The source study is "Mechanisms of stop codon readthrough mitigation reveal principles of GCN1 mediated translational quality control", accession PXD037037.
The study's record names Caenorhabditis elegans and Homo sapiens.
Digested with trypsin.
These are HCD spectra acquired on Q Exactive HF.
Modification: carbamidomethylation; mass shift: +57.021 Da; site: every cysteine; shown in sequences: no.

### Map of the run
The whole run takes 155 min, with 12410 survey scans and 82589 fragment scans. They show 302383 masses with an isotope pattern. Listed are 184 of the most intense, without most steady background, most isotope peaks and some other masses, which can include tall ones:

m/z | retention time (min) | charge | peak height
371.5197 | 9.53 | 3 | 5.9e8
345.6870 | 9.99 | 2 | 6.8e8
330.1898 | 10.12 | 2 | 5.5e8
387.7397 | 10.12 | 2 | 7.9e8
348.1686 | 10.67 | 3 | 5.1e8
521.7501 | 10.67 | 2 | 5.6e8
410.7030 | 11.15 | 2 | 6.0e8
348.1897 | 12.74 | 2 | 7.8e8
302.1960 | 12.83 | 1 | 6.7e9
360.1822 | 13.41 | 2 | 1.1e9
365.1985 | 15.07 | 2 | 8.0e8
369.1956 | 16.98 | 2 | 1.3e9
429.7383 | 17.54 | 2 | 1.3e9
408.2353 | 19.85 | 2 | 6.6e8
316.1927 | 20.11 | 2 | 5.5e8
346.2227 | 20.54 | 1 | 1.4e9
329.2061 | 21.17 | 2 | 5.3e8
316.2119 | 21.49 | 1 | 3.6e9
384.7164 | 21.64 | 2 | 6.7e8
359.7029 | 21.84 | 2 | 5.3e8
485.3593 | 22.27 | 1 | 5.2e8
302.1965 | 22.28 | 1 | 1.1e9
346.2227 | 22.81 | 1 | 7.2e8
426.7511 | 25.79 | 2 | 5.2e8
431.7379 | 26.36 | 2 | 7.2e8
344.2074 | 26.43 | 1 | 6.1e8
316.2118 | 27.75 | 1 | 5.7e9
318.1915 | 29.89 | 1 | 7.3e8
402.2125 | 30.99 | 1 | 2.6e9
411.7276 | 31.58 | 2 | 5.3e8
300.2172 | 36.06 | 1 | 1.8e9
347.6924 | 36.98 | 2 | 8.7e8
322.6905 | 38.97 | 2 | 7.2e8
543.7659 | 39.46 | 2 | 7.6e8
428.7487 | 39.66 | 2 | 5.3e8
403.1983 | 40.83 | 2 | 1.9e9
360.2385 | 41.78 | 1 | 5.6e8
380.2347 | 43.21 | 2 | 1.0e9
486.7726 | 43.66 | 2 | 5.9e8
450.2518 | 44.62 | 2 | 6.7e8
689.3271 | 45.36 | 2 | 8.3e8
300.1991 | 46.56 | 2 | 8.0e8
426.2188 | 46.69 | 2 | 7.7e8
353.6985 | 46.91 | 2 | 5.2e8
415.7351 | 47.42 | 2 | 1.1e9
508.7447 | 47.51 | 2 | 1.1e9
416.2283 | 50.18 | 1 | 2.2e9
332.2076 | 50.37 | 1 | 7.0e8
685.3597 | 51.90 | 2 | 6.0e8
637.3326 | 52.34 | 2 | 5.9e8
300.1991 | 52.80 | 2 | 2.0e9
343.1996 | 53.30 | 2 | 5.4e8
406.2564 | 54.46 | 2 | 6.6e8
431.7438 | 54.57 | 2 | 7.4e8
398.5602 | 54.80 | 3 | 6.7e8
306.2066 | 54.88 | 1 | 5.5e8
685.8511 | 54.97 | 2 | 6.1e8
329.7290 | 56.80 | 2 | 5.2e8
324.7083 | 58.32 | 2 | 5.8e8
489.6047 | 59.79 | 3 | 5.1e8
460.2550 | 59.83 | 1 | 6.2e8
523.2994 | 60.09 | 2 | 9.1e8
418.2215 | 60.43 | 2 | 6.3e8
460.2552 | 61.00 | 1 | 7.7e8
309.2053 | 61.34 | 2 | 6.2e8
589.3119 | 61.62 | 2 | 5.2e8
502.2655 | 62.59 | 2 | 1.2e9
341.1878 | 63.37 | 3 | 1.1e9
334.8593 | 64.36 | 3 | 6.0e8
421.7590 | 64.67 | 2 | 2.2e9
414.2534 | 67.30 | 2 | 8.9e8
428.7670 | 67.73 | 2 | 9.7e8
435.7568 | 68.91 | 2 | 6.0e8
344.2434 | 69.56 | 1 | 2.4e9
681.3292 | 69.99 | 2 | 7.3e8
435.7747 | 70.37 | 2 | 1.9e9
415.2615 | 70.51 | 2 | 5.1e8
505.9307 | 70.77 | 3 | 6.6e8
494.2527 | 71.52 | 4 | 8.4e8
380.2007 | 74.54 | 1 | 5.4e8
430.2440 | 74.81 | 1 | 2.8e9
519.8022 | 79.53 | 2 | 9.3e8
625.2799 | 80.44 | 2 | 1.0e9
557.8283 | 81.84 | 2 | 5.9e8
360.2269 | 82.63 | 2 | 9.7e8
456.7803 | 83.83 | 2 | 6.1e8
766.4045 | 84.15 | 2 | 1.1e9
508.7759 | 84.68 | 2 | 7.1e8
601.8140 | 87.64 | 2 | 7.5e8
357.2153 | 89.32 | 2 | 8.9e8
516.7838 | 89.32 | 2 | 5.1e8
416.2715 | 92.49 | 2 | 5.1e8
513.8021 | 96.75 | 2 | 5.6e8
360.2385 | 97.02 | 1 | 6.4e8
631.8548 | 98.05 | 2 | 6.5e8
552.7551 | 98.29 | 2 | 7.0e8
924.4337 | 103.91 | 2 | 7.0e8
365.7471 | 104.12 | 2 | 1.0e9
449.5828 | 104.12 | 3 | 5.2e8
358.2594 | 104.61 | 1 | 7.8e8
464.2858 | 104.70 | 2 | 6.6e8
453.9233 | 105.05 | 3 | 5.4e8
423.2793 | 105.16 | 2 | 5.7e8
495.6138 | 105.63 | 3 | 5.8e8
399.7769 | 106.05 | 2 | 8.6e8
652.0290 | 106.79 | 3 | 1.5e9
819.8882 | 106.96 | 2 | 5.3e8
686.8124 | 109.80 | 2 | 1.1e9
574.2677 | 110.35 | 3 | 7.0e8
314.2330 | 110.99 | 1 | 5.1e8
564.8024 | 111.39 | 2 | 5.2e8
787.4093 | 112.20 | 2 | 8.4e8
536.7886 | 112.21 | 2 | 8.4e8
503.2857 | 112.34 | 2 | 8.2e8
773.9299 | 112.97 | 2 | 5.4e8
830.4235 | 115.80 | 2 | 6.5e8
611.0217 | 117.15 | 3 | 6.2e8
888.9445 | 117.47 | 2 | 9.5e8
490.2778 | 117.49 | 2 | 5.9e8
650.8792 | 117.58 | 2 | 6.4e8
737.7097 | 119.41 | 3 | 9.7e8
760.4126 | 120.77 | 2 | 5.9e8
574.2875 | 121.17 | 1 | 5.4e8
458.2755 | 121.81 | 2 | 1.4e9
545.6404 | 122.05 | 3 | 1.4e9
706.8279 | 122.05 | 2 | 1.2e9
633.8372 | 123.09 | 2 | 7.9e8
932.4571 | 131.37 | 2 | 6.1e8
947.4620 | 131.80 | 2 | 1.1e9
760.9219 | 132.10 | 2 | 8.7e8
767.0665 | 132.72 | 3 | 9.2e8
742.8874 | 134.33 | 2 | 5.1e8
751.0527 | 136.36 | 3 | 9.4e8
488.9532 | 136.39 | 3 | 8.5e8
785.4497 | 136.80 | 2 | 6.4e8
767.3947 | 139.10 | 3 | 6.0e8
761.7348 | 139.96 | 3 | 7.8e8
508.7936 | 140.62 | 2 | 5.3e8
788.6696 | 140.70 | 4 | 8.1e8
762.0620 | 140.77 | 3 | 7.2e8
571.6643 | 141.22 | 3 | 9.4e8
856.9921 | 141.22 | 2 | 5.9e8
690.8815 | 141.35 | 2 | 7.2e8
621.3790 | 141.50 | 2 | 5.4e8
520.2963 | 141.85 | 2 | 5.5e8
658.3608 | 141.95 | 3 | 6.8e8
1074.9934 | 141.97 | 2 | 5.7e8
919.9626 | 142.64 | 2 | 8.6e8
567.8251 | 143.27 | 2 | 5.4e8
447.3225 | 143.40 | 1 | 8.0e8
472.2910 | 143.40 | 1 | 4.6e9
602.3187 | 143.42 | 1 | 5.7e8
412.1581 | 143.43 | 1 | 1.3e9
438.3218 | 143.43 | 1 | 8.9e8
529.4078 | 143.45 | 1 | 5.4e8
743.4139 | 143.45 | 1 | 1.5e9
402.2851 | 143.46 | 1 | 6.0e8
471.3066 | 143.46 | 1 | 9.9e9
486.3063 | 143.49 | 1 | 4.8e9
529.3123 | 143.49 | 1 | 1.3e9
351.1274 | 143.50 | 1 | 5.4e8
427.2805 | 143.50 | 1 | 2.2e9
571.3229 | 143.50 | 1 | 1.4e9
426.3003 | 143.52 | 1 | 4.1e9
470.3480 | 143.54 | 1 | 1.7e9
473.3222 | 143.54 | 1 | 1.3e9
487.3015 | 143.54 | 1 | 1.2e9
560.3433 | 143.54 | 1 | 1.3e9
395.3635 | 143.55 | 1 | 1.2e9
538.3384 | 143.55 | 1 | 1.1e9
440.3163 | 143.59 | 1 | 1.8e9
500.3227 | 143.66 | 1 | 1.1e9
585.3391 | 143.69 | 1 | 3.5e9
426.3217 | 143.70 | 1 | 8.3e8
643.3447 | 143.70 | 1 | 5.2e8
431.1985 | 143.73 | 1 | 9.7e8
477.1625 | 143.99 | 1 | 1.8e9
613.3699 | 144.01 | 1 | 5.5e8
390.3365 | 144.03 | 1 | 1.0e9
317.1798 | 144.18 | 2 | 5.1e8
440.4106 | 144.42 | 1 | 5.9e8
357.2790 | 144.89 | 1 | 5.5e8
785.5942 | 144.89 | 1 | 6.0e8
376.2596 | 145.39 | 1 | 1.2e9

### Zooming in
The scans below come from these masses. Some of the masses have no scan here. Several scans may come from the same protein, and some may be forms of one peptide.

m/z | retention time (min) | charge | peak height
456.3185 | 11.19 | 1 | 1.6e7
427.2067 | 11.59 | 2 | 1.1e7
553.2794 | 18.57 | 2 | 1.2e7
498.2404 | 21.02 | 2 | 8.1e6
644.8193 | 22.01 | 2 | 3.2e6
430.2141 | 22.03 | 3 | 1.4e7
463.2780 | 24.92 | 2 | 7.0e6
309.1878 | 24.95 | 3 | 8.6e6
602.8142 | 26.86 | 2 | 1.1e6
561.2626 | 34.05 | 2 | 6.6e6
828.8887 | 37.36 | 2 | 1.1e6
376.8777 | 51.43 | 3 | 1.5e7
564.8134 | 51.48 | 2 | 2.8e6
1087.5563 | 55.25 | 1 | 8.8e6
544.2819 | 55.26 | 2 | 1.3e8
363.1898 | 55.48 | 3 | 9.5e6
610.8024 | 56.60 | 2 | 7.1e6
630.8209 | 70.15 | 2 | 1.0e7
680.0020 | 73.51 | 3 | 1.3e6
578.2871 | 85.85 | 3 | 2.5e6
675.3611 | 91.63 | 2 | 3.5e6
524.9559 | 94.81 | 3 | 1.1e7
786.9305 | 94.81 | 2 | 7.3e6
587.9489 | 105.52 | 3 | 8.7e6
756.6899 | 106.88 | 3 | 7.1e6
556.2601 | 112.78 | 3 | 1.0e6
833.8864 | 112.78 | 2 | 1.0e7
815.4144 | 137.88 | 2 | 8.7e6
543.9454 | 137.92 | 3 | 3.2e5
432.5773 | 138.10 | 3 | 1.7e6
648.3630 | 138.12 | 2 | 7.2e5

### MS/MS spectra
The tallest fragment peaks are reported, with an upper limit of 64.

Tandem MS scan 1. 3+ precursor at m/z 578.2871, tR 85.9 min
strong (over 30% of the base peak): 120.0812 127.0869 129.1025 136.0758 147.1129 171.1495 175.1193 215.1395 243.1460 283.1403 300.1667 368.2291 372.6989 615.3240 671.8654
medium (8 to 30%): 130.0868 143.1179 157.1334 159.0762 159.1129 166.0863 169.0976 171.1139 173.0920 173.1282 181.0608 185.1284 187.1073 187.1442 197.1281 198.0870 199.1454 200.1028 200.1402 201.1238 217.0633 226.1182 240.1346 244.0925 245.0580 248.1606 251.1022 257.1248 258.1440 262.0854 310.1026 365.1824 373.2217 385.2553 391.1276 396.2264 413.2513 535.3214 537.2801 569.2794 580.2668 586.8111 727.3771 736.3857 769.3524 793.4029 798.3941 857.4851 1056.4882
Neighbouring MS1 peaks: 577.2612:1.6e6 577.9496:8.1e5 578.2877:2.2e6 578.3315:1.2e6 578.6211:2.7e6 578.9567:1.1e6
Best hit: M(ox)NELGVTIDEFHRR [99%]
Protein: GOLD domain-containing protein (tmed-1, Q21336)
Ions assigned:
immonium F	120.0812
y1	175.1193
b2-CH4SO	198.0870
GVT-H2O internal	240.1346
b2-NH3	245.0580
GVT internal	258.1440
b2	262.0854
y5(2+)	372.6989
b3	391.1276
y8(2+)	537.2801
y9(2+)	586.8111
y10(2+)	615.3240
y11(2+)	671.8654
y12(2+)	736.3857
y13(2+)	793.4029

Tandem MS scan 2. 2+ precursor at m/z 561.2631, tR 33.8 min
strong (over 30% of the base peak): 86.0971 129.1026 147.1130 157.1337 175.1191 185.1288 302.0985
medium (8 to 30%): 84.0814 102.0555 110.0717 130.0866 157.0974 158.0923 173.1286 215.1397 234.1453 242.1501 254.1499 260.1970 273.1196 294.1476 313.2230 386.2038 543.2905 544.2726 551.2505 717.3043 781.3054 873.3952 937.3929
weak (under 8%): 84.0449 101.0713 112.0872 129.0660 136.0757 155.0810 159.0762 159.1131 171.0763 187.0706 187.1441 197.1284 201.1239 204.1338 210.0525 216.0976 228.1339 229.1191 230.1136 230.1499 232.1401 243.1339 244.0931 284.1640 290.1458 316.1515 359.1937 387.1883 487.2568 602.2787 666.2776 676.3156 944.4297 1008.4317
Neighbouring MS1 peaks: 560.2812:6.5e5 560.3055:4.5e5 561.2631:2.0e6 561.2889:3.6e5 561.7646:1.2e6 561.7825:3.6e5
Best hit: LAGVDDGAEM(ox)K [99%]
Protein: Non-muscle myosin heavy chain II (nmy-2, Q22869)
Ions assigned:
immonium E-H2O	84.0449
immonium K-NH3	84.0814
immonium L/I	86.0971
immonium E	102.0555
y1-H2O	129.1026
y1-NH3	130.0866
y1	147.1130
a2	157.1337
b2	185.1288
AGV internal	228.1339
y2-CH4SO	230.1499
b3	242.1501
DGA internal	244.0931
y2	294.1476
y3-CH4SO	359.1937
y5	551.2505
y6-CH4SO	602.2787
y6	666.2776
y7-CH4SO	717.3043
y7	781.3054
y9-CH4SO	873.3952
y9	937.3929
y10-CH4SO	944.4297
y10	1008.4317

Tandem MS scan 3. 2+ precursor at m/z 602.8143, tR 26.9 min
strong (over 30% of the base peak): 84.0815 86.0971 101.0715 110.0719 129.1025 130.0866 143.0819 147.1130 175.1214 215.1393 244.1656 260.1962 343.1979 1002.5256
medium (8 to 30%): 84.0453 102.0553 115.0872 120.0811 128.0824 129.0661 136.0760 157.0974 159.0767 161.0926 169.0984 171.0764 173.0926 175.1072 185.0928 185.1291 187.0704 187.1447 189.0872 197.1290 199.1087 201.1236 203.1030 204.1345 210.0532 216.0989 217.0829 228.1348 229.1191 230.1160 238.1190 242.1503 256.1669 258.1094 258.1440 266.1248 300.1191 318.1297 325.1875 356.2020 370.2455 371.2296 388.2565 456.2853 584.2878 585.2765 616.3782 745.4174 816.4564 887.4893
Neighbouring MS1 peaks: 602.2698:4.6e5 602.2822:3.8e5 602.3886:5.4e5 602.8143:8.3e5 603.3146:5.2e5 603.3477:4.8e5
Best hit: TTDAAEIEARK [99%]
Protein: RRM domain-containing protein (drr-2, O45781)
Ions assigned:
immonium E-H2O	84.0453
immonium K-NH3	84.0815
immonium L/I	86.0971
immonium E	102.0553
y1-H2O	129.1025
y1-NH3	130.0866
y1	147.1130
a2	175.1072
b2-H2O	185.0928
b2	203.1030
DAA internal	258.1094
b3-H2O	300.1191
b3	318.1297
y5	616.3782
y6	745.4174
y7	816.4564
y8	887.4893
y9	1002.5256

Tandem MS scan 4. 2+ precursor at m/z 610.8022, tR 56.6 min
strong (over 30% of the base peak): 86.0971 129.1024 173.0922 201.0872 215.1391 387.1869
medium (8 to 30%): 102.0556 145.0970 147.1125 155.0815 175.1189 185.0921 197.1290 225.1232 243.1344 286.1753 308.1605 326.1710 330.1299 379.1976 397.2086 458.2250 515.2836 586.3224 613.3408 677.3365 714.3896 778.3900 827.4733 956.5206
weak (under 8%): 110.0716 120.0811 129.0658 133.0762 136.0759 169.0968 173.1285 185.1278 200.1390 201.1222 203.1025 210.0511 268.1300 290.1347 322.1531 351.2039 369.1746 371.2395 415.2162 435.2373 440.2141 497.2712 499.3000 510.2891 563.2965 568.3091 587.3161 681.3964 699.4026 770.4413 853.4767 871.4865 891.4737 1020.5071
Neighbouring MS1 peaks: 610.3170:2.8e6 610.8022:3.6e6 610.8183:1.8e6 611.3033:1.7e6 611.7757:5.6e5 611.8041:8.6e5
Best hit: AEELTNQLM(ox)R [99%]
Protein: Non-muscle myosin heavy chain II (nmy-2, Q22869)
Ions assigned:
immonium L/I	86.0971
immonium E	102.0556
a2	173.0922
y1	175.1189
b2	201.0872
y2	322.1531
b3	330.1299
y3-CH4SO	371.2395
y3	435.2373
ELTN internal	458.2250
y4-CH4SO	499.3000
y4	563.2965
y5-CH4SO	613.3408
y5	677.3365
y6-CH4SO	714.3896
y6	778.3900
y7-CH4SO	827.4733
y7	891.4737
y8-CH4SO	956.5206
y8	1020.5071

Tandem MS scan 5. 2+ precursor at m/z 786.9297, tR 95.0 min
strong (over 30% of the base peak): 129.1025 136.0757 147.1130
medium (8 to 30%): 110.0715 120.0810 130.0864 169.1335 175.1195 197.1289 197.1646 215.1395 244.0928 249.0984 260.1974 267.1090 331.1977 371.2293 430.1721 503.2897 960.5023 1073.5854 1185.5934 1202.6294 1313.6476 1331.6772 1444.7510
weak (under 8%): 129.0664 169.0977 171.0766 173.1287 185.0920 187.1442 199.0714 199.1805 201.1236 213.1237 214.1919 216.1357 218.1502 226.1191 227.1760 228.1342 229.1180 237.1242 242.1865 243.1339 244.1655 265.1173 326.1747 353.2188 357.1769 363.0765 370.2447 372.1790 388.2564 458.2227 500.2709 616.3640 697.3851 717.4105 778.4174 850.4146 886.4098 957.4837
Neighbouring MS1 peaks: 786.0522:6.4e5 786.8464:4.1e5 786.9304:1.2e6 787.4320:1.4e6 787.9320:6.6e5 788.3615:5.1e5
Best hit: KIEELNETIDQLK [99%]
Protein: Non-muscle myosin heavy chain II (nmy-2, Q22869)
Ions assigned:
y1-H2O	129.1025
y1-NH3	130.0864
y1	147.1130
a2	214.1919
b2	242.1865
y2	260.1974
b3-H2O	353.2188
ELN internal	357.1769
y3-H2O	370.2447
b3	371.2293
IEE internal	372.1790
y3	388.2564
LNET internal	458.2227
b4	500.2709
y4	503.2897
y5	616.3640
y6	717.4105
precursor-NH3(2+)	778.4174
b8	957.4837
y8	960.5023
y9	1073.5854
b10	1185.5934
y10	1202.6294
b11	1313.6476
y11	1331.6772
y12	1444.7510

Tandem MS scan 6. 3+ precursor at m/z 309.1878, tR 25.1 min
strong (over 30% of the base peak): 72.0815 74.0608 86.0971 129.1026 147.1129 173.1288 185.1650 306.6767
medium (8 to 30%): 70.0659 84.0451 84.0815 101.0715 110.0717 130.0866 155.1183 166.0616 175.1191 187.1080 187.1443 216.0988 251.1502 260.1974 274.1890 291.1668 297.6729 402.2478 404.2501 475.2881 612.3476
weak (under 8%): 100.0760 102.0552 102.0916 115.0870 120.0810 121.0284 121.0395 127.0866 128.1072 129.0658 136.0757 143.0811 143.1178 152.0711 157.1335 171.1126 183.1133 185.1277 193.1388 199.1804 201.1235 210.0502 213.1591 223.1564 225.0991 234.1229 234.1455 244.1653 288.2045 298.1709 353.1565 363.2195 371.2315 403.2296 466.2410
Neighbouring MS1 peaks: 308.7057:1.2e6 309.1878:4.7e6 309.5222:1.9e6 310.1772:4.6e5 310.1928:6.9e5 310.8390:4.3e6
Best hit: TVLHSQLK [99%]
Protein: Non-muscle myosin heavy chain II (nmy-2, Q22869)
Ions assigned:
immonium V	72.0815
y1(2+)	74.0608
immonium Q-NH3	84.0451
immonium K-NH3	84.0815
immonium L/I	86.0971
immonium Q	101.0715
immonium H	110.0717
y1-H2O	129.1026
y1-NH3	130.0866
y1	147.1129
a2	173.1288
b2-H2O	183.1133
VL-CO internal	185.1650
b2	201.1235
VL internal	213.1591
SQ internal	216.0988
LH-CO internal	223.1564
HS internal	225.0991
LH internal	251.1502
y2	260.1974
y5-H2O(2+)	297.6729
y5(2+)	306.6767
HSQ internal	353.1565
y6(2+)	363.2195
y3-NH3	371.2315
LHSQ internal	466.2410
y4	475.2881
y5	612.3476

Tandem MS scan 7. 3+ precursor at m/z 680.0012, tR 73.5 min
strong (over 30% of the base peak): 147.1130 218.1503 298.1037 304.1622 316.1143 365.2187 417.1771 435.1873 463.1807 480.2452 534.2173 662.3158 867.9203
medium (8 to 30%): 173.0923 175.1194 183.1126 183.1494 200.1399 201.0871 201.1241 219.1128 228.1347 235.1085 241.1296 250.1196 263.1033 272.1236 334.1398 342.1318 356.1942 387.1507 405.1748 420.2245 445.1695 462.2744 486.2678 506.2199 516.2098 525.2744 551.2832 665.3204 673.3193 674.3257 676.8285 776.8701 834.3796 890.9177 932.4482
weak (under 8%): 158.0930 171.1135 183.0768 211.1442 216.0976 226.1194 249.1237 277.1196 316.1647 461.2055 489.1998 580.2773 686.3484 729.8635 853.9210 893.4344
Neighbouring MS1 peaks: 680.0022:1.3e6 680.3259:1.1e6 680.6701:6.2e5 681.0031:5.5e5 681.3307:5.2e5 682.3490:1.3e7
Best hit: TRLDAESSERAEIFEER [99%]
Protein: Non-muscle myosin heavy chain II (nmy-2, Q22869)
Ions assigned:
y1-NH3	158.0930
y1	175.1194
b2-NH3	241.1296
y2	304.1622
b4	486.2678
y8(2+)	525.2744
y4	580.2773
b12(2+)	673.3193
precursor-NH3(3+)	674.3257
y11(2+)	676.8285
b6	686.3484
b13(2+)	729.8635
y13(2+)	776.8701
y14(2+)	834.3796
b15(2+)	867.9203
y15(2+)	890.9177
y7	893.4344
b16(2+)	932.4482

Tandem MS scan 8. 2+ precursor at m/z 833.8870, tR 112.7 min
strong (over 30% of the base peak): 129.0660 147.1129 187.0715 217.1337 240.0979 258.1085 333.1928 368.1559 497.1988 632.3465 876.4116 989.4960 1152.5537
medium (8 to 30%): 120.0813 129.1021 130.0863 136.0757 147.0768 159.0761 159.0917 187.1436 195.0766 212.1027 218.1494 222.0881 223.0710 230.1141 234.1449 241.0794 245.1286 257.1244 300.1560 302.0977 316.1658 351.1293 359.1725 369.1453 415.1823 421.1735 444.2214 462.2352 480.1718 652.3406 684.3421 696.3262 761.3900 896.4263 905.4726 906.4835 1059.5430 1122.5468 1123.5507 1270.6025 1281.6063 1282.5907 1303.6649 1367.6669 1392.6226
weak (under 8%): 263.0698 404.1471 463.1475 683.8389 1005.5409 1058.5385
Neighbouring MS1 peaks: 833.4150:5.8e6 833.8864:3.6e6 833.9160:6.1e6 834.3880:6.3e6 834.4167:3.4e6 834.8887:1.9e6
Best hit: EQQEYLDEGLEWK [99%]
Protein: Non-muscle myosin heavy chain II (nmy-2, Q22869)
Ions assigned:
y1-H2O	129.1021
y1-NH3	130.0863
immonium Y	136.0757
y1	147.1129
EG-CO internal	159.0761
immonium W	159.0917
EG internal	187.0715
a2	230.1141
b2-H2O	240.0979
b2-NH3	241.0794
QQ internal	257.1244
b2	258.1085
EGL internal	300.1560
DEG internal	302.0977
y2-NH3	316.1658
y2	333.1928
b3-H2O	368.1559
b3-NH3	369.1453
LDEG internal	415.1823
QEY internal	421.1735
y3-H2O	444.2214
y3	462.2352
b4-H2O	497.1988
y5	632.3465
y11-H2O(2+)	696.3262
y6	761.3900
y7	876.4116
y8	989.4960
y9	1152.5537
y10	1281.6063
y11-NH3	1392.6226

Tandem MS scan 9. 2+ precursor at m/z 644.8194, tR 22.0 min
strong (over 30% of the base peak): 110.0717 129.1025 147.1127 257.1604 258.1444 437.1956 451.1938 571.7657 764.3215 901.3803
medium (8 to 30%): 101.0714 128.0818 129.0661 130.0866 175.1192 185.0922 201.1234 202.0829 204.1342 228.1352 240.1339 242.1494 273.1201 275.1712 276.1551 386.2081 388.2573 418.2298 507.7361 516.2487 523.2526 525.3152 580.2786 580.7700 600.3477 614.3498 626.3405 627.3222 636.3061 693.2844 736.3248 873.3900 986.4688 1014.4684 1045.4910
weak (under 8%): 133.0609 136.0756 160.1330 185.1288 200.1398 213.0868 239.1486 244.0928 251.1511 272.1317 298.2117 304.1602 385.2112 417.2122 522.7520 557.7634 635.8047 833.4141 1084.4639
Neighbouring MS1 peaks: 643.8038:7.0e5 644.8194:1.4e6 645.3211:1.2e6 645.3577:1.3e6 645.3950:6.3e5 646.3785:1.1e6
Best hit: RDEEYAHLQK [99%]
Protein: Non-muscle myosin heavy chain II (nmy-2, Q22869)
Ions assigned:
immonium Q	101.0714
immonium H	110.0717
y1-H2O	129.1025
y1-NH3	130.0866
immonium Y	136.0756
y1	147.1127
LQ internal	242.1494
HL internal	251.1511
y2-H2O	257.1604
y2-NH3	258.1444
y2	275.1712
y3	388.2573
b7(2+)	451.1938
b8(2+)	507.7361
y4	525.3152
y9-H2O(2+)	557.7634
b9(2+)	571.7657
precursor-NH3(2+)	636.3061
b5	693.2844
a6	736.3248
b6	764.3215
a7	873.3900
b7	901.3803
a8	986.4688
b8	1014.4684

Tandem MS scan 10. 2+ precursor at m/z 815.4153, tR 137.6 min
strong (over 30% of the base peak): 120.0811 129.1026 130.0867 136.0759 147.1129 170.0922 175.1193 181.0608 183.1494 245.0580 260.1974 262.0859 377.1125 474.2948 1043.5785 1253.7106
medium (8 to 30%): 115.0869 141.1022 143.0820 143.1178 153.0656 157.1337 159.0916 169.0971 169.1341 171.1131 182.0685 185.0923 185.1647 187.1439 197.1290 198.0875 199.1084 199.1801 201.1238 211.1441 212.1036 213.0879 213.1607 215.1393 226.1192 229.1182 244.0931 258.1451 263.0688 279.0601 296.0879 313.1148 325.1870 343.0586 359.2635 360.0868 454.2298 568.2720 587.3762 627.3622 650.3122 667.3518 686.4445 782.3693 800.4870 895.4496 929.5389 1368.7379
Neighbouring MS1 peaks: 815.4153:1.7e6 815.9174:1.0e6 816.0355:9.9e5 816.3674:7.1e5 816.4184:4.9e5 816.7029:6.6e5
Best hit: NM(ox)DPLNENVIDVLK [99%]
Protein: Non-muscle myosin heavy chain II (nmy-2, Q22869)
Ions assigned:
y1-H2O	129.1026
y1-NH3	130.0867
y1	147.1129
b2-CH4SO	198.0875
b2-NH3	245.0580
y2	260.1974
b2	262.0859
b3-CH4SO	313.1148
PLN internal	325.1870
y3	359.2635
b3-NH3	360.0868
b3	377.1125
PLNE internal	454.2298
y4	474.2948
PLNEN internal	568.2720
y5	587.3762
y11(2+)	627.3622
y6	686.4445
y7	800.4870
y8	929.5389
y9	1043.5785
y11	1253.7106
y12	1368.7379

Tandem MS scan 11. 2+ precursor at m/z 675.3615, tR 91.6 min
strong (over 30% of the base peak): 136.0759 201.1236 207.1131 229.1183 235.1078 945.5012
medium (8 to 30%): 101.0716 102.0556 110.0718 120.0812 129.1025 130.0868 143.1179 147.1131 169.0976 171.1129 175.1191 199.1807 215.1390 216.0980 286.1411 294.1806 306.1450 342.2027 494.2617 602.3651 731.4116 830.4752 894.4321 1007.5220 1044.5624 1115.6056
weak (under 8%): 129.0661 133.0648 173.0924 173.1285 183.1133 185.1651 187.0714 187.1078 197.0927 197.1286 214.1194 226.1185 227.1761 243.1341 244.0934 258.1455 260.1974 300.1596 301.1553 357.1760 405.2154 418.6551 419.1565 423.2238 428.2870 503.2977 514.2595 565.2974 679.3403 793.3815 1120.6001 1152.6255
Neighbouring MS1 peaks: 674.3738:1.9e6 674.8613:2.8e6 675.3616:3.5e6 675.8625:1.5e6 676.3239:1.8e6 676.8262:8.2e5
Best hit: YAAVDVEVTVQR [98%]
Protein: Actin-depolymerizing factor 2, isoform c (unc-60, Q07749)
Ions assigned:
immonium Q	101.0716
immonium E	102.0556
immonium Y	136.0759
y1	175.1191
a2	207.1131
b2	235.1078
AVD internal	286.1411
b3	306.1450
AAVD internal	357.1760
b4	405.2154
y4	503.2977
y5	602.3651
y6	731.4116
y7	830.4752
y8	945.5012
y9	1044.5624
y10	1115.6056
Likely also present: VEIITNNAAEFK/2 at m/z 674.86, with y1 147.1131, b2 229.1183, y2 294.1806, b3 342.2027, y3 423.2238, y4 494.2617, y5 565.2974, y6 679.3403, y7 793.3815, y8 894.4321, y9 1007.5220, y10 1120.6001

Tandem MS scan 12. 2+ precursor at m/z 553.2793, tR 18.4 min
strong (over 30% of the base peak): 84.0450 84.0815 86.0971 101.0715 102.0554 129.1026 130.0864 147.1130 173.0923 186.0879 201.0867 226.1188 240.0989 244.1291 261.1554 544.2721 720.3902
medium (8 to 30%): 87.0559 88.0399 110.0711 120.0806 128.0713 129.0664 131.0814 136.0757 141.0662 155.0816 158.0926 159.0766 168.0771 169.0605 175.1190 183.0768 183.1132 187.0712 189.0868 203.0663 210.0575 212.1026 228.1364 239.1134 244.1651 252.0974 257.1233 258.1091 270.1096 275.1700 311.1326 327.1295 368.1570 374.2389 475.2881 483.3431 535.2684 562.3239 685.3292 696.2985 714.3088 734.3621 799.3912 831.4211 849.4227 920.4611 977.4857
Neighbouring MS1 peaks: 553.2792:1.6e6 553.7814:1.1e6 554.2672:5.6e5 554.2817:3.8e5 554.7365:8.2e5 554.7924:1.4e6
Best hit: QGAEGTSTLNK [99%]
Protein: Actin-depolymerizing factor 2, isoform c (unc-60, Q07749)
Ions assigned:
immonium E-H2O	84.0450
immonium K-NH3	84.0815
immonium L/I	86.0971
immonium N	87.0559
a1	101.0715
immonium E	102.0554
GA internal	129.0664
y1-H2O	129.1026
y1-NH3	130.0864
GT-CO internal	131.0814
GT-H2O internal	141.0662
y1	147.1130
a2	158.0926
GT internal	159.0766
b2-H2O	168.0771
b2-NH3	169.0605
AE-CO internal	173.0923
AE-H2O internal	183.0768
b2	186.0879
EG internal	187.0712
TS internal	189.0868
AE internal	201.0867
b3-H2O	239.1134
b3-NH3	240.0989
y2-NH3	244.1291
b3	257.1233
GAE internal	258.1091
y2	261.1554
b4-H2O	368.1570
y3	374.2389
y4	475.2881
precursor-H2O(2+)	544.2721
y5	562.3239
b8-H2O	714.3088
y7	720.3902
y8-H2O	831.4211
y8	849.4227
y9	920.4611
y10	977.4857

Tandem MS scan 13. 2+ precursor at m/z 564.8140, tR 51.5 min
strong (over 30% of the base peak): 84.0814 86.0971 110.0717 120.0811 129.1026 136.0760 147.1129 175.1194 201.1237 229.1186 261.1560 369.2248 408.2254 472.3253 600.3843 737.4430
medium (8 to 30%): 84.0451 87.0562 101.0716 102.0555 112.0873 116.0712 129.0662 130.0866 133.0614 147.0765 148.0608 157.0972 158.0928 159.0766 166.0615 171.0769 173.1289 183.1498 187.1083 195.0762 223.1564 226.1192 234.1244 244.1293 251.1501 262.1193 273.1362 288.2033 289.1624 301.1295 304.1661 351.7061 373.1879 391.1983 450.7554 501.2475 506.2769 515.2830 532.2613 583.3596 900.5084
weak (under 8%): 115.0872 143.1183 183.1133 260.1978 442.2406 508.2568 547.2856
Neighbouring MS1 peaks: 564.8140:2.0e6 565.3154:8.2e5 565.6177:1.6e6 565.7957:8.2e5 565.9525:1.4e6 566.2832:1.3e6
Best hit: VEYHQALLR [99%]
Protein: GOLD domain-containing protein (tmed-1, Q21336)
Ions assigned:
immonium E-H2O	84.0451
immonium L/I	86.0971
immonium Q	101.0716
immonium E	102.0555
immonium H	110.0717
immonium R-NH3	112.0873
immonium Y	136.0760
y1-NH3	158.0928
y1	175.1194
a2	201.1237
b2	229.1186
YH-CO internal	273.1362
y2	288.2033
YH internal	301.1295
y6(2+)	369.2248
y7-NH3(2+)	442.2406
y7(2+)	450.7554
y4	472.3253
y8-H2O(2+)	506.2769
y8(2+)	515.2830
y5-NH3	583.3596
y5	600.3843
y6	737.4430
y7	900.5084

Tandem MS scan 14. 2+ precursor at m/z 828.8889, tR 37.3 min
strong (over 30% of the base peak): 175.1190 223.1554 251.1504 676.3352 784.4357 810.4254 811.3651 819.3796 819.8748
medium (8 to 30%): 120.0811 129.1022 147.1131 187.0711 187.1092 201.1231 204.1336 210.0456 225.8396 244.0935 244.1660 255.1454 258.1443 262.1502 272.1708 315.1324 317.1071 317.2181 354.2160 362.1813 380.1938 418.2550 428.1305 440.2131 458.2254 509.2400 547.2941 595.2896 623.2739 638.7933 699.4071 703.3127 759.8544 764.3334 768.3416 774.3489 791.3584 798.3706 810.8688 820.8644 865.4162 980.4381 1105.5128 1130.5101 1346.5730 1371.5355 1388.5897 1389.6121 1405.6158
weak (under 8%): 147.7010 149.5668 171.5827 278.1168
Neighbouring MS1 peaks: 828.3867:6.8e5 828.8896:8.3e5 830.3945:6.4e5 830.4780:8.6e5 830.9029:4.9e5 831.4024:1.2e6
Best hit: HLEENLEDEERSR with an M+1 precursor [99%]
Protein: Non-muscle myosin heavy chain II (nmy-2, Q22869)
Ions assigned:
y1	175.1190
a2	223.1554
EN internal	244.0935
b2	251.1504
y2	262.1502
b3-H2O	362.1813
b3	380.1938
y3	418.2550
b4	509.2400
y4	547.2941
b5	623.2739
y10(2+)	638.7933
y5	676.3352
y11(2+)	703.3127
y12(2+)	759.8544
y6-NH3	774.3489
y6	791.3584
precursor-H2O(2+)	819.3796
precursor-NH3(2+)	819.8748
b7	865.4162
b8	980.4381
y9-NH3	1130.5101
y11-NH3	1388.5897
y11	1405.6158

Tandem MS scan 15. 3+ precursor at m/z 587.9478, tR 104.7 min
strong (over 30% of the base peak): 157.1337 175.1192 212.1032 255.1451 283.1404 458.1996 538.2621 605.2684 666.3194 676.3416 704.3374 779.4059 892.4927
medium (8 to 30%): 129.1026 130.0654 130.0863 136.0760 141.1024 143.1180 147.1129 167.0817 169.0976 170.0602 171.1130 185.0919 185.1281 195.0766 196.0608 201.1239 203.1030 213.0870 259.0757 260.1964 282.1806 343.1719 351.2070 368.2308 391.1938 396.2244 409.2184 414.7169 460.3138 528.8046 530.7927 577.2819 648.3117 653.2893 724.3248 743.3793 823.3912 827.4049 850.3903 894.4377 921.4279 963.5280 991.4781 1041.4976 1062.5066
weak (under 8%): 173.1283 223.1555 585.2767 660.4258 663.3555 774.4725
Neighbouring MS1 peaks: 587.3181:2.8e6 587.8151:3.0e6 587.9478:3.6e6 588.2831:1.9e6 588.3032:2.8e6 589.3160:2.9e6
Best hit: EM(ox)PPHIFAVADEAYR [99%]
Protein: Non-muscle myosin heavy chain II (nmy-2, Q22869)
Ions assigned:
immonium Y	136.0760
y1	175.1192
b2-CH4SO	213.0870
b2-H2O	259.0757
y3	409.2184
y4	538.2621
y5	653.2893
y6	724.3248
y13(2+)	743.3793
y7	823.3912
b7-H2O	850.3903
y8	894.4377
b8-H2O	921.4279
y9	1041.4976
Likely also present: RADDFVPNANTVTVLK/3 at m/z 587.32, with y1 147.1129, y2 260.1964, b3 343.1719, b4 458.1996, y4 460.3138, b5 605.2684, y6 660.4258, b6 704.3374, y7 774.4725

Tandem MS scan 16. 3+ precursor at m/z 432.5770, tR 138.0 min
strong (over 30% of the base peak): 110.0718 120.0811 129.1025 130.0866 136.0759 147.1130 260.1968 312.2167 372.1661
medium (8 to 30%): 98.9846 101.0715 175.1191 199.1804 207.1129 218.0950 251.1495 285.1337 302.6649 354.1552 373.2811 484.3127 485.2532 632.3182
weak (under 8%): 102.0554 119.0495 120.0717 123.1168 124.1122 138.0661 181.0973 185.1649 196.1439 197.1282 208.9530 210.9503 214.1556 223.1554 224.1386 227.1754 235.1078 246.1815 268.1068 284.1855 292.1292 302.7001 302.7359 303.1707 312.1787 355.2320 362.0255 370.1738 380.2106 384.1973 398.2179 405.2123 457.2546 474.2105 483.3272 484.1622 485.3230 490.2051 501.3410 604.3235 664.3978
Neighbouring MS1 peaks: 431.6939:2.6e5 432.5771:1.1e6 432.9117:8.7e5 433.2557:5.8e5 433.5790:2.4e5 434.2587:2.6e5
Best hit: SFHIFYQLLK [99%]
Protein: Non-muscle myosin heavy chain II (nmy-2, Q22869)
Ions assigned:
immonium Q	101.0715
immonium H	110.0718
immonium F	120.0811
y1-H2O	129.1025
y1-NH3	130.0866
immonium Y	136.0759
y1	147.1130
LL-CO internal	199.1804
a2	207.1129
HI-CO internal	223.1554
LL internal	227.1754
b2	235.1078
HI internal	251.1495
y2	260.1968
FH internal	285.1337
YQ internal	292.1292
b3-H2O	354.1552
QLL internal	355.2320
b3	372.1661
y3	373.2811
FHI internal	398.2179
YQL internal	405.2123
a4	457.2546
y4-H2O	483.3272
y4-NH3	484.3127
b4	485.2532
y4	501.3410
a5	604.3235
b5	632.3182
y5	664.3978

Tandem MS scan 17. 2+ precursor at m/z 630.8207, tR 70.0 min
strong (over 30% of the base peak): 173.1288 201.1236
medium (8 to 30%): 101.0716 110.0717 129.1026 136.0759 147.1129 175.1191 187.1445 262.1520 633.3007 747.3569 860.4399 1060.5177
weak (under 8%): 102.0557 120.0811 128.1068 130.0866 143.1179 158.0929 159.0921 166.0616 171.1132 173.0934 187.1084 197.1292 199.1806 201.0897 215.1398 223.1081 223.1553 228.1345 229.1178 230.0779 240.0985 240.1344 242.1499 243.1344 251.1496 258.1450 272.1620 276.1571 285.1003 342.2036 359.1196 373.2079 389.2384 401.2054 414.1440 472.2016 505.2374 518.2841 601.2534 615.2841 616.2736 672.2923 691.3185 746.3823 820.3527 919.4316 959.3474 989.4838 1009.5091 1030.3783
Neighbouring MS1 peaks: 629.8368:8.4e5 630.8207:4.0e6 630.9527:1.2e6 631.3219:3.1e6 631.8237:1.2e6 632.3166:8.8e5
Best hit: TVAEINDELEK [99%]
Protein: Non-muscle myosin heavy chain II (nmy-2, Q22869)
Ions assigned:
immonium E	102.0557
y1-H2O	129.1026
y1-NH3	130.0866
VA-CO internal	143.1179
y1	147.1129
VA internal	171.1132
AE-CO internal	173.0934
a2	173.1288
AE internal	201.0897
b2	201.1236
EI-CO internal	215.1398
IN internal	228.1345
ND internal	230.0779
EI internal	243.1344
y2-H2O	258.1450
b3	272.1620
y2	276.1571
NDE internal	359.1196
a4	373.2079
y3	389.2384
b4	401.2054
y4	518.2841
y6	747.3569
y7	860.4399
y8	989.4838
y9	1060.5177

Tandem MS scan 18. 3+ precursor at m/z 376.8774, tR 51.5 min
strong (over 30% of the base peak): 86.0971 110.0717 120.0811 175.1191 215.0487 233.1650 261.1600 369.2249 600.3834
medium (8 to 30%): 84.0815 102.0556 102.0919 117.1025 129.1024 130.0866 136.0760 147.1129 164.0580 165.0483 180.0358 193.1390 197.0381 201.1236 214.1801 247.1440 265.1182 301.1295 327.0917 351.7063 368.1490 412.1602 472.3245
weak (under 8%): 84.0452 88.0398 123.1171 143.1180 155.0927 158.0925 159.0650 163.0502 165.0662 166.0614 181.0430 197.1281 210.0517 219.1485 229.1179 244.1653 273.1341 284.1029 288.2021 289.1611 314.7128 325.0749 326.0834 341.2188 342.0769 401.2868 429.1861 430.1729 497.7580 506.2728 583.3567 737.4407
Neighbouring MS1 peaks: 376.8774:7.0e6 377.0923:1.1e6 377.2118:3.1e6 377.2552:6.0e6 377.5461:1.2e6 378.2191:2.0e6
Same neutral mass as scan 13, in a different charge state and at about the same time. Shared peaks include scan 13's b2, y1, y2, y4, y5, y6 and y6(2+).
Best hit: VEYHQALLR [99%]
Protein: GOLD domain-containing protein (tmed-1, Q21336)
Ions assigned:
immonium E-H2O	84.0452
immonium L/I	86.0971
immonium E	102.0556
immonium H	110.0717
immonium Y	136.0760
y1-NH3	158.0925
y1	175.1191
a2	201.1236
b2	229.1179
y2	288.2021
y6(2+)	369.2249
y3	401.2868
EYH-H2O internal	412.1602
YHQ internal	429.1861
EYH internal	430.1729
y4	472.3245
y8-H2O(2+)	506.2728
y5-NH3	583.3567
y5	600.3834
y6	737.4407

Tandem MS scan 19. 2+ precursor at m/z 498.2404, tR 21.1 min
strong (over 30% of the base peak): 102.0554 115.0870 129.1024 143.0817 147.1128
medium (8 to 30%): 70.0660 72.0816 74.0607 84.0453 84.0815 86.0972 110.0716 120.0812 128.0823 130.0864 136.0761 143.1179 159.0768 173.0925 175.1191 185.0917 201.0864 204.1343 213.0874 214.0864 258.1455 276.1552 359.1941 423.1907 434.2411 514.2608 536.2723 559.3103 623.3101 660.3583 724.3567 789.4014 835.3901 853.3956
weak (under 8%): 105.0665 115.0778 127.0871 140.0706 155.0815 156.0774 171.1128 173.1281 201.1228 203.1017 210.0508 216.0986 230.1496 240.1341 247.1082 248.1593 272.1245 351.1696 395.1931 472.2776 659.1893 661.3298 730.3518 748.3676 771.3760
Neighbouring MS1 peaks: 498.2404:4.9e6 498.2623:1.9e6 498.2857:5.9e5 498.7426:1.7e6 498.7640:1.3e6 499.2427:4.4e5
Best hit: AAETSLM(ox)EK [99%]
Protein: Non-muscle myosin heavy chain II (nmy-2, Q22869)
Ions assigned:
immonium T	74.0607
immonium E-H2O	84.0453
immonium K-NH3	84.0815
immonium L/I	86.0972
immonium E	102.0554
a2	115.0870
y1-H2O	129.1024
y1-NH3	130.0864
b2	143.0817
y1	147.1128
AE-CO internal	173.0925
SL-CO internal	173.1281
AE internal	201.0864
SL internal	201.1228
y2-H2O	258.1455
b3	272.1245
y2	276.1552
y3-CH4SO	359.1941
y3	423.1907
y4-CH4SO	472.2776
y4	536.2723
y5-CH4SO	559.3103
y5	623.3101
y6-CH4SO	660.3583
y6	724.3567
y7-CH4SO	789.4014
y7-H2O	835.3901
y7	853.3956

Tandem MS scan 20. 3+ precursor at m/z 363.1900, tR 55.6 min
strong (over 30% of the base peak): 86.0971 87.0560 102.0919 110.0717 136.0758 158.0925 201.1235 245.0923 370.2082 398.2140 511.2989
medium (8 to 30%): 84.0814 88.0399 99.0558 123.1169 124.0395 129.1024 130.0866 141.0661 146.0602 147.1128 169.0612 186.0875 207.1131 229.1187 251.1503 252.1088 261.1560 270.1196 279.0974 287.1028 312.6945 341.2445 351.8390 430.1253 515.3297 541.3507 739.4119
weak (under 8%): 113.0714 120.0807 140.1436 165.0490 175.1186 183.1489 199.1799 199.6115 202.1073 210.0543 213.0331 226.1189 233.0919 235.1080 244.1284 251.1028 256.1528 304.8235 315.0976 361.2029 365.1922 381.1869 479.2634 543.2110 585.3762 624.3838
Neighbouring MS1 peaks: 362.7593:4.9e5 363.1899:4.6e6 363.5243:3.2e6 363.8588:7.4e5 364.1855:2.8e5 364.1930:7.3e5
Best hit: NAYDLLHNK [99%]
Protein: Actin-depolymerizing factor 2, isoform c (unc-60, Q07749)
Ions assigned:
immonium K-NH3	84.0814
immonium L/I	86.0971
a1	87.0560
immonium D	88.0399
immonium H	110.0717
y1-H2O	129.1024
y1-NH3	130.0866
immonium Y	136.0758
y1	147.1128
a2	158.0925
b2-NH3	169.0612
b2	186.0875
y3(2+)	199.6115
DL-CO internal	201.1235
AY-CO internal	207.1131
DL internal	229.1187
AY internal	235.1080
y2-NH3	244.1284
YD-CO internal	251.1028
LH internal	251.1503
HN internal	252.1088
y4(2+)	256.1528
y2	261.1560
YD internal	279.0974
y5(2+)	312.6945
y6-H2O(2+)	361.2029
LHN internal	365.1922
y6(2+)	370.2082
y3-NH3	381.1869
y3	398.2140
DLLH internal	479.2634
y4	511.2989
y5	624.3838
y6	739.4119

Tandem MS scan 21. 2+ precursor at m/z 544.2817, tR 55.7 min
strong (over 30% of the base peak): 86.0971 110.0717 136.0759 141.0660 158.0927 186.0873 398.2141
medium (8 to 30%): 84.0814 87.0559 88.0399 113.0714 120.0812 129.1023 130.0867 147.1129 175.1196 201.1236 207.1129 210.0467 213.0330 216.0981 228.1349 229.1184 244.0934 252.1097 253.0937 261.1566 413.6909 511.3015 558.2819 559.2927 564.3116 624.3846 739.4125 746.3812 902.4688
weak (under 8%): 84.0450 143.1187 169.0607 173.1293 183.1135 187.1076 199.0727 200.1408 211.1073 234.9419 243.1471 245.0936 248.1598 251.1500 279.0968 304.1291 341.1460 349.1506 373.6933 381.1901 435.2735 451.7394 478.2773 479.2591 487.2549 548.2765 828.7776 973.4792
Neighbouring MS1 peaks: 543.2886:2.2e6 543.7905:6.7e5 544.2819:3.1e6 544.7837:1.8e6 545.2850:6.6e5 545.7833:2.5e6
Same neutral mass as scan 20, in a different charge state and at about the same time. Recurring here: scan 20's b2, y1, y2, y3, y4, y5 and y6.
Best hit: NAYDLLHNK [99%]
Protein: Actin-depolymerizing factor 2, isoform c (unc-60, Q07749)
Ions assigned:
immonium K-NH3	84.0814
immonium L/I	86.0971
a1	87.0559
immonium D	88.0399
immonium H	110.0717
y1-H2O	129.1023
y1-NH3	130.0867
immonium Y	136.0759
y1	147.1129
a2	158.0927
b2-NH3	169.0607
b2	186.0873
DL-CO internal	201.1236
DL internal	229.1184
y2-H2O	243.1471
LH internal	251.1500
HN internal	252.1097
y2	261.1566
YD internal	279.0968
b3	349.1506
y3-NH3	381.1901
y3	398.2141
y7(2+)	451.7394
LLHN internal	478.2773
DLLH internal	479.2591
y8(2+)	487.2549
y4	511.3015
y5	624.3846
y6	739.4125
y7	902.4688

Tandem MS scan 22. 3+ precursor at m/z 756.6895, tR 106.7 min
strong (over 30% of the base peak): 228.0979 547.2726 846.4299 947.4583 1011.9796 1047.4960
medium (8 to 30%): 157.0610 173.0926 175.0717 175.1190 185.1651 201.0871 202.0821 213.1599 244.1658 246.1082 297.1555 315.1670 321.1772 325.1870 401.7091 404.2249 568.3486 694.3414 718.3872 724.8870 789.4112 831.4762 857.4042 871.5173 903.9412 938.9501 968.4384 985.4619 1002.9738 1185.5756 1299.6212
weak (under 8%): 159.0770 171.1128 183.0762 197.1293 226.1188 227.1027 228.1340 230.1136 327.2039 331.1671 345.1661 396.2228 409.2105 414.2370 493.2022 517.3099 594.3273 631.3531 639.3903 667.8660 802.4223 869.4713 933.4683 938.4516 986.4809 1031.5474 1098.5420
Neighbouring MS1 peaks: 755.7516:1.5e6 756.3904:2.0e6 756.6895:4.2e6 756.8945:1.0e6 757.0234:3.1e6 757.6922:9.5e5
Best hit: SSAESDNENFRAELSNIASAR [99%]
Protein: Non-muscle myosin heavy chain II (nmy-2, Q22869)
Ions assigned:
b2-H2O	157.0610
SA internal	159.0770
AE-CO internal	173.0926
b2	175.0717
y1	175.1190
AE-H2O internal	183.0762
AE internal	201.0871
SN internal	202.0821
b3-H2O	228.0979
NI internal	228.1340
ASA internal	230.1136
b3	246.1082
LSN-H2O internal	297.1555
LSN internal	315.1670
y4	404.2249
y5	517.3099
y11(2+)	594.3273
y6	631.3531
y12(2+)	667.8660
y7	718.3872
y13(2+)	724.8870
y14(2+)	789.4112
y8	831.4762
y15(2+)	846.4299
y16(2+)	903.9412
y17-H2O(2+)	938.4516
y17-NH3(2+)	938.9501
y17(2+)	947.4583
b18(2+)	968.4384
y18-H2O(2+)	1002.9738
y18(2+)	1011.9796
y10	1031.5474
y19(2+)	1047.4960

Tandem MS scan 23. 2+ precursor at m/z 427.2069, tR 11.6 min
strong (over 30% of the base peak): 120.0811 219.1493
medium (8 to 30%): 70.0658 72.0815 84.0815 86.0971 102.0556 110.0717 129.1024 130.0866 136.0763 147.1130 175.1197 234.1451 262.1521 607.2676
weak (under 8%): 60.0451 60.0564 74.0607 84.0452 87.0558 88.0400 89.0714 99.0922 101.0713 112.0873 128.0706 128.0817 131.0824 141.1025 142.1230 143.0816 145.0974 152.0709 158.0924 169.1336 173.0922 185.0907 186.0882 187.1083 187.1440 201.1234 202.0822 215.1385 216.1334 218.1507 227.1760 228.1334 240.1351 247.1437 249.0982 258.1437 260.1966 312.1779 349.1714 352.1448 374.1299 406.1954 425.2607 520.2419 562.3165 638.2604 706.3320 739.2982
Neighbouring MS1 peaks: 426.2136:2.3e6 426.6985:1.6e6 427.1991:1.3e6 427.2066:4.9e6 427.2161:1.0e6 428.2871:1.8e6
Best hit: FVSNGDSK [99%]
Protein: Non-muscle myosin heavy chain II (nmy-2, Q22869)
Ions assigned:
immonium S	60.0451
immonium V	72.0815
immonium K-NH3	84.0815
immonium N	87.0558
immonium D	88.0400
immonium F	120.0811
y1-H2O	129.1024
y1-NH3	130.0866
y1	147.1130
VS internal	187.1083
SN internal	202.0822
y2-H2O	216.1334
a2	219.1493
y2	234.1451
b2	247.1437
y3	349.1714
SNGD internal	374.1299
y4	406.1954
y5	520.2419
y6	607.2676
y7	706.3320

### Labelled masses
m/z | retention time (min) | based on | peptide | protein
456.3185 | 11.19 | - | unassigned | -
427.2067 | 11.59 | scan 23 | FVSNGDSK | nmy-2
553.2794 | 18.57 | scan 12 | QGAEGTSTLNK | unc-60
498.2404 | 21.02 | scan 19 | AAETSLM(ox)EK | nmy-2
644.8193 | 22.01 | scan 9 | RDEEYAHLQK | nmy-2
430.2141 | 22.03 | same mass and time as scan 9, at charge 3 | RDEEYAHLQK | nmy-2
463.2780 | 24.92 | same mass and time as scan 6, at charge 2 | TVLHSQLK | nmy-2
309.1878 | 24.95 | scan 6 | TVLHSQLK | nmy-2
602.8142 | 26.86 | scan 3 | TTDAAEIEARK | drr-2
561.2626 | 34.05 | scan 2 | LAGVDDGAEM(ox)K | nmy-2
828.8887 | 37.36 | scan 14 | HLEENLEDEERSR with an M+1 precursor | nmy-2
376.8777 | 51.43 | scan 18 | VEYHQALLR | tmed-1
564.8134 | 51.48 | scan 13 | VEYHQALLR | tmed-1
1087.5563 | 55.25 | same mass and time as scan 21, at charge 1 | NAYDLLHNK | unc-60
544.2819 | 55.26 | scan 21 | NAYDLLHNK | unc-60
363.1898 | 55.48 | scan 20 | NAYDLLHNK | unc-60
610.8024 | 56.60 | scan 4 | AEELTNQLM(ox)R | nmy-2
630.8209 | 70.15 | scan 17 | TVAEINDELEK | nmy-2
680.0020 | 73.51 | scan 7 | TRLDAESSERAEIFEER | nmy-2
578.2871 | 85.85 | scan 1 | M(ox)NELGVTIDEFHRR | tmed-1
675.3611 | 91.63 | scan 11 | YAAVDVEVTVQR | unc-60
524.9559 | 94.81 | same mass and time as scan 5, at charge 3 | KIEELNETIDQLK | nmy-2
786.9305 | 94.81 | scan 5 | KIEELNETIDQLK | nmy-2
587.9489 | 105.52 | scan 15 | EM(ox)PPHIFAVADEAYR | nmy-2
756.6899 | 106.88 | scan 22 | SSAESDNENFRAELSNIASAR | nmy-2
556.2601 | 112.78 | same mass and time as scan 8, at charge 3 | EQQEYLDEGLEWK | nmy-2
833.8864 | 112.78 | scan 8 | EQQEYLDEGLEWK | nmy-2
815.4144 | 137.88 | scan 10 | NM(ox)DPLNENVIDVLK | nmy-2
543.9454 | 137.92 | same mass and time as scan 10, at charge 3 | NM(ox)DPLNENVIDVLK | nmy-2
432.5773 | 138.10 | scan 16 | SFHIFYQLLK | nmy-2
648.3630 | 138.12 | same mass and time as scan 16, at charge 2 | SFHIFYQLLK | nmy-2

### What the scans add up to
- Scans 1, 13 and 18: 2 peptides of GOLD domain-containing protein (tmed-1, Q21336). These scans cover residues 143-156 and 167-175 of its 234 residues.
- Scans 2, 4, 5, 6, 7, 8, 9, 10, 14, 15, 16, 17, 19, 22 and 23: 15 peptides of Non-muscle myosin heavy chain II (nmy-2, Q22869). These scans cover residues 150-164, 291-300, 321-339, 508-520, 604-617, 904-920, 964-976, 1045-1055, 1088-1097, 1172-1179, 1182-1191, 1214-1226, 1237-1257 and 1266-1274 of its 2003 residues.
- Scans 11, 12, 20 and 21: 3 peptides of Actin-depolymerizing factor 2, isoform c (unc-60, Q07749). These scans cover residues 13-21 and 69-91 of its 152 residues.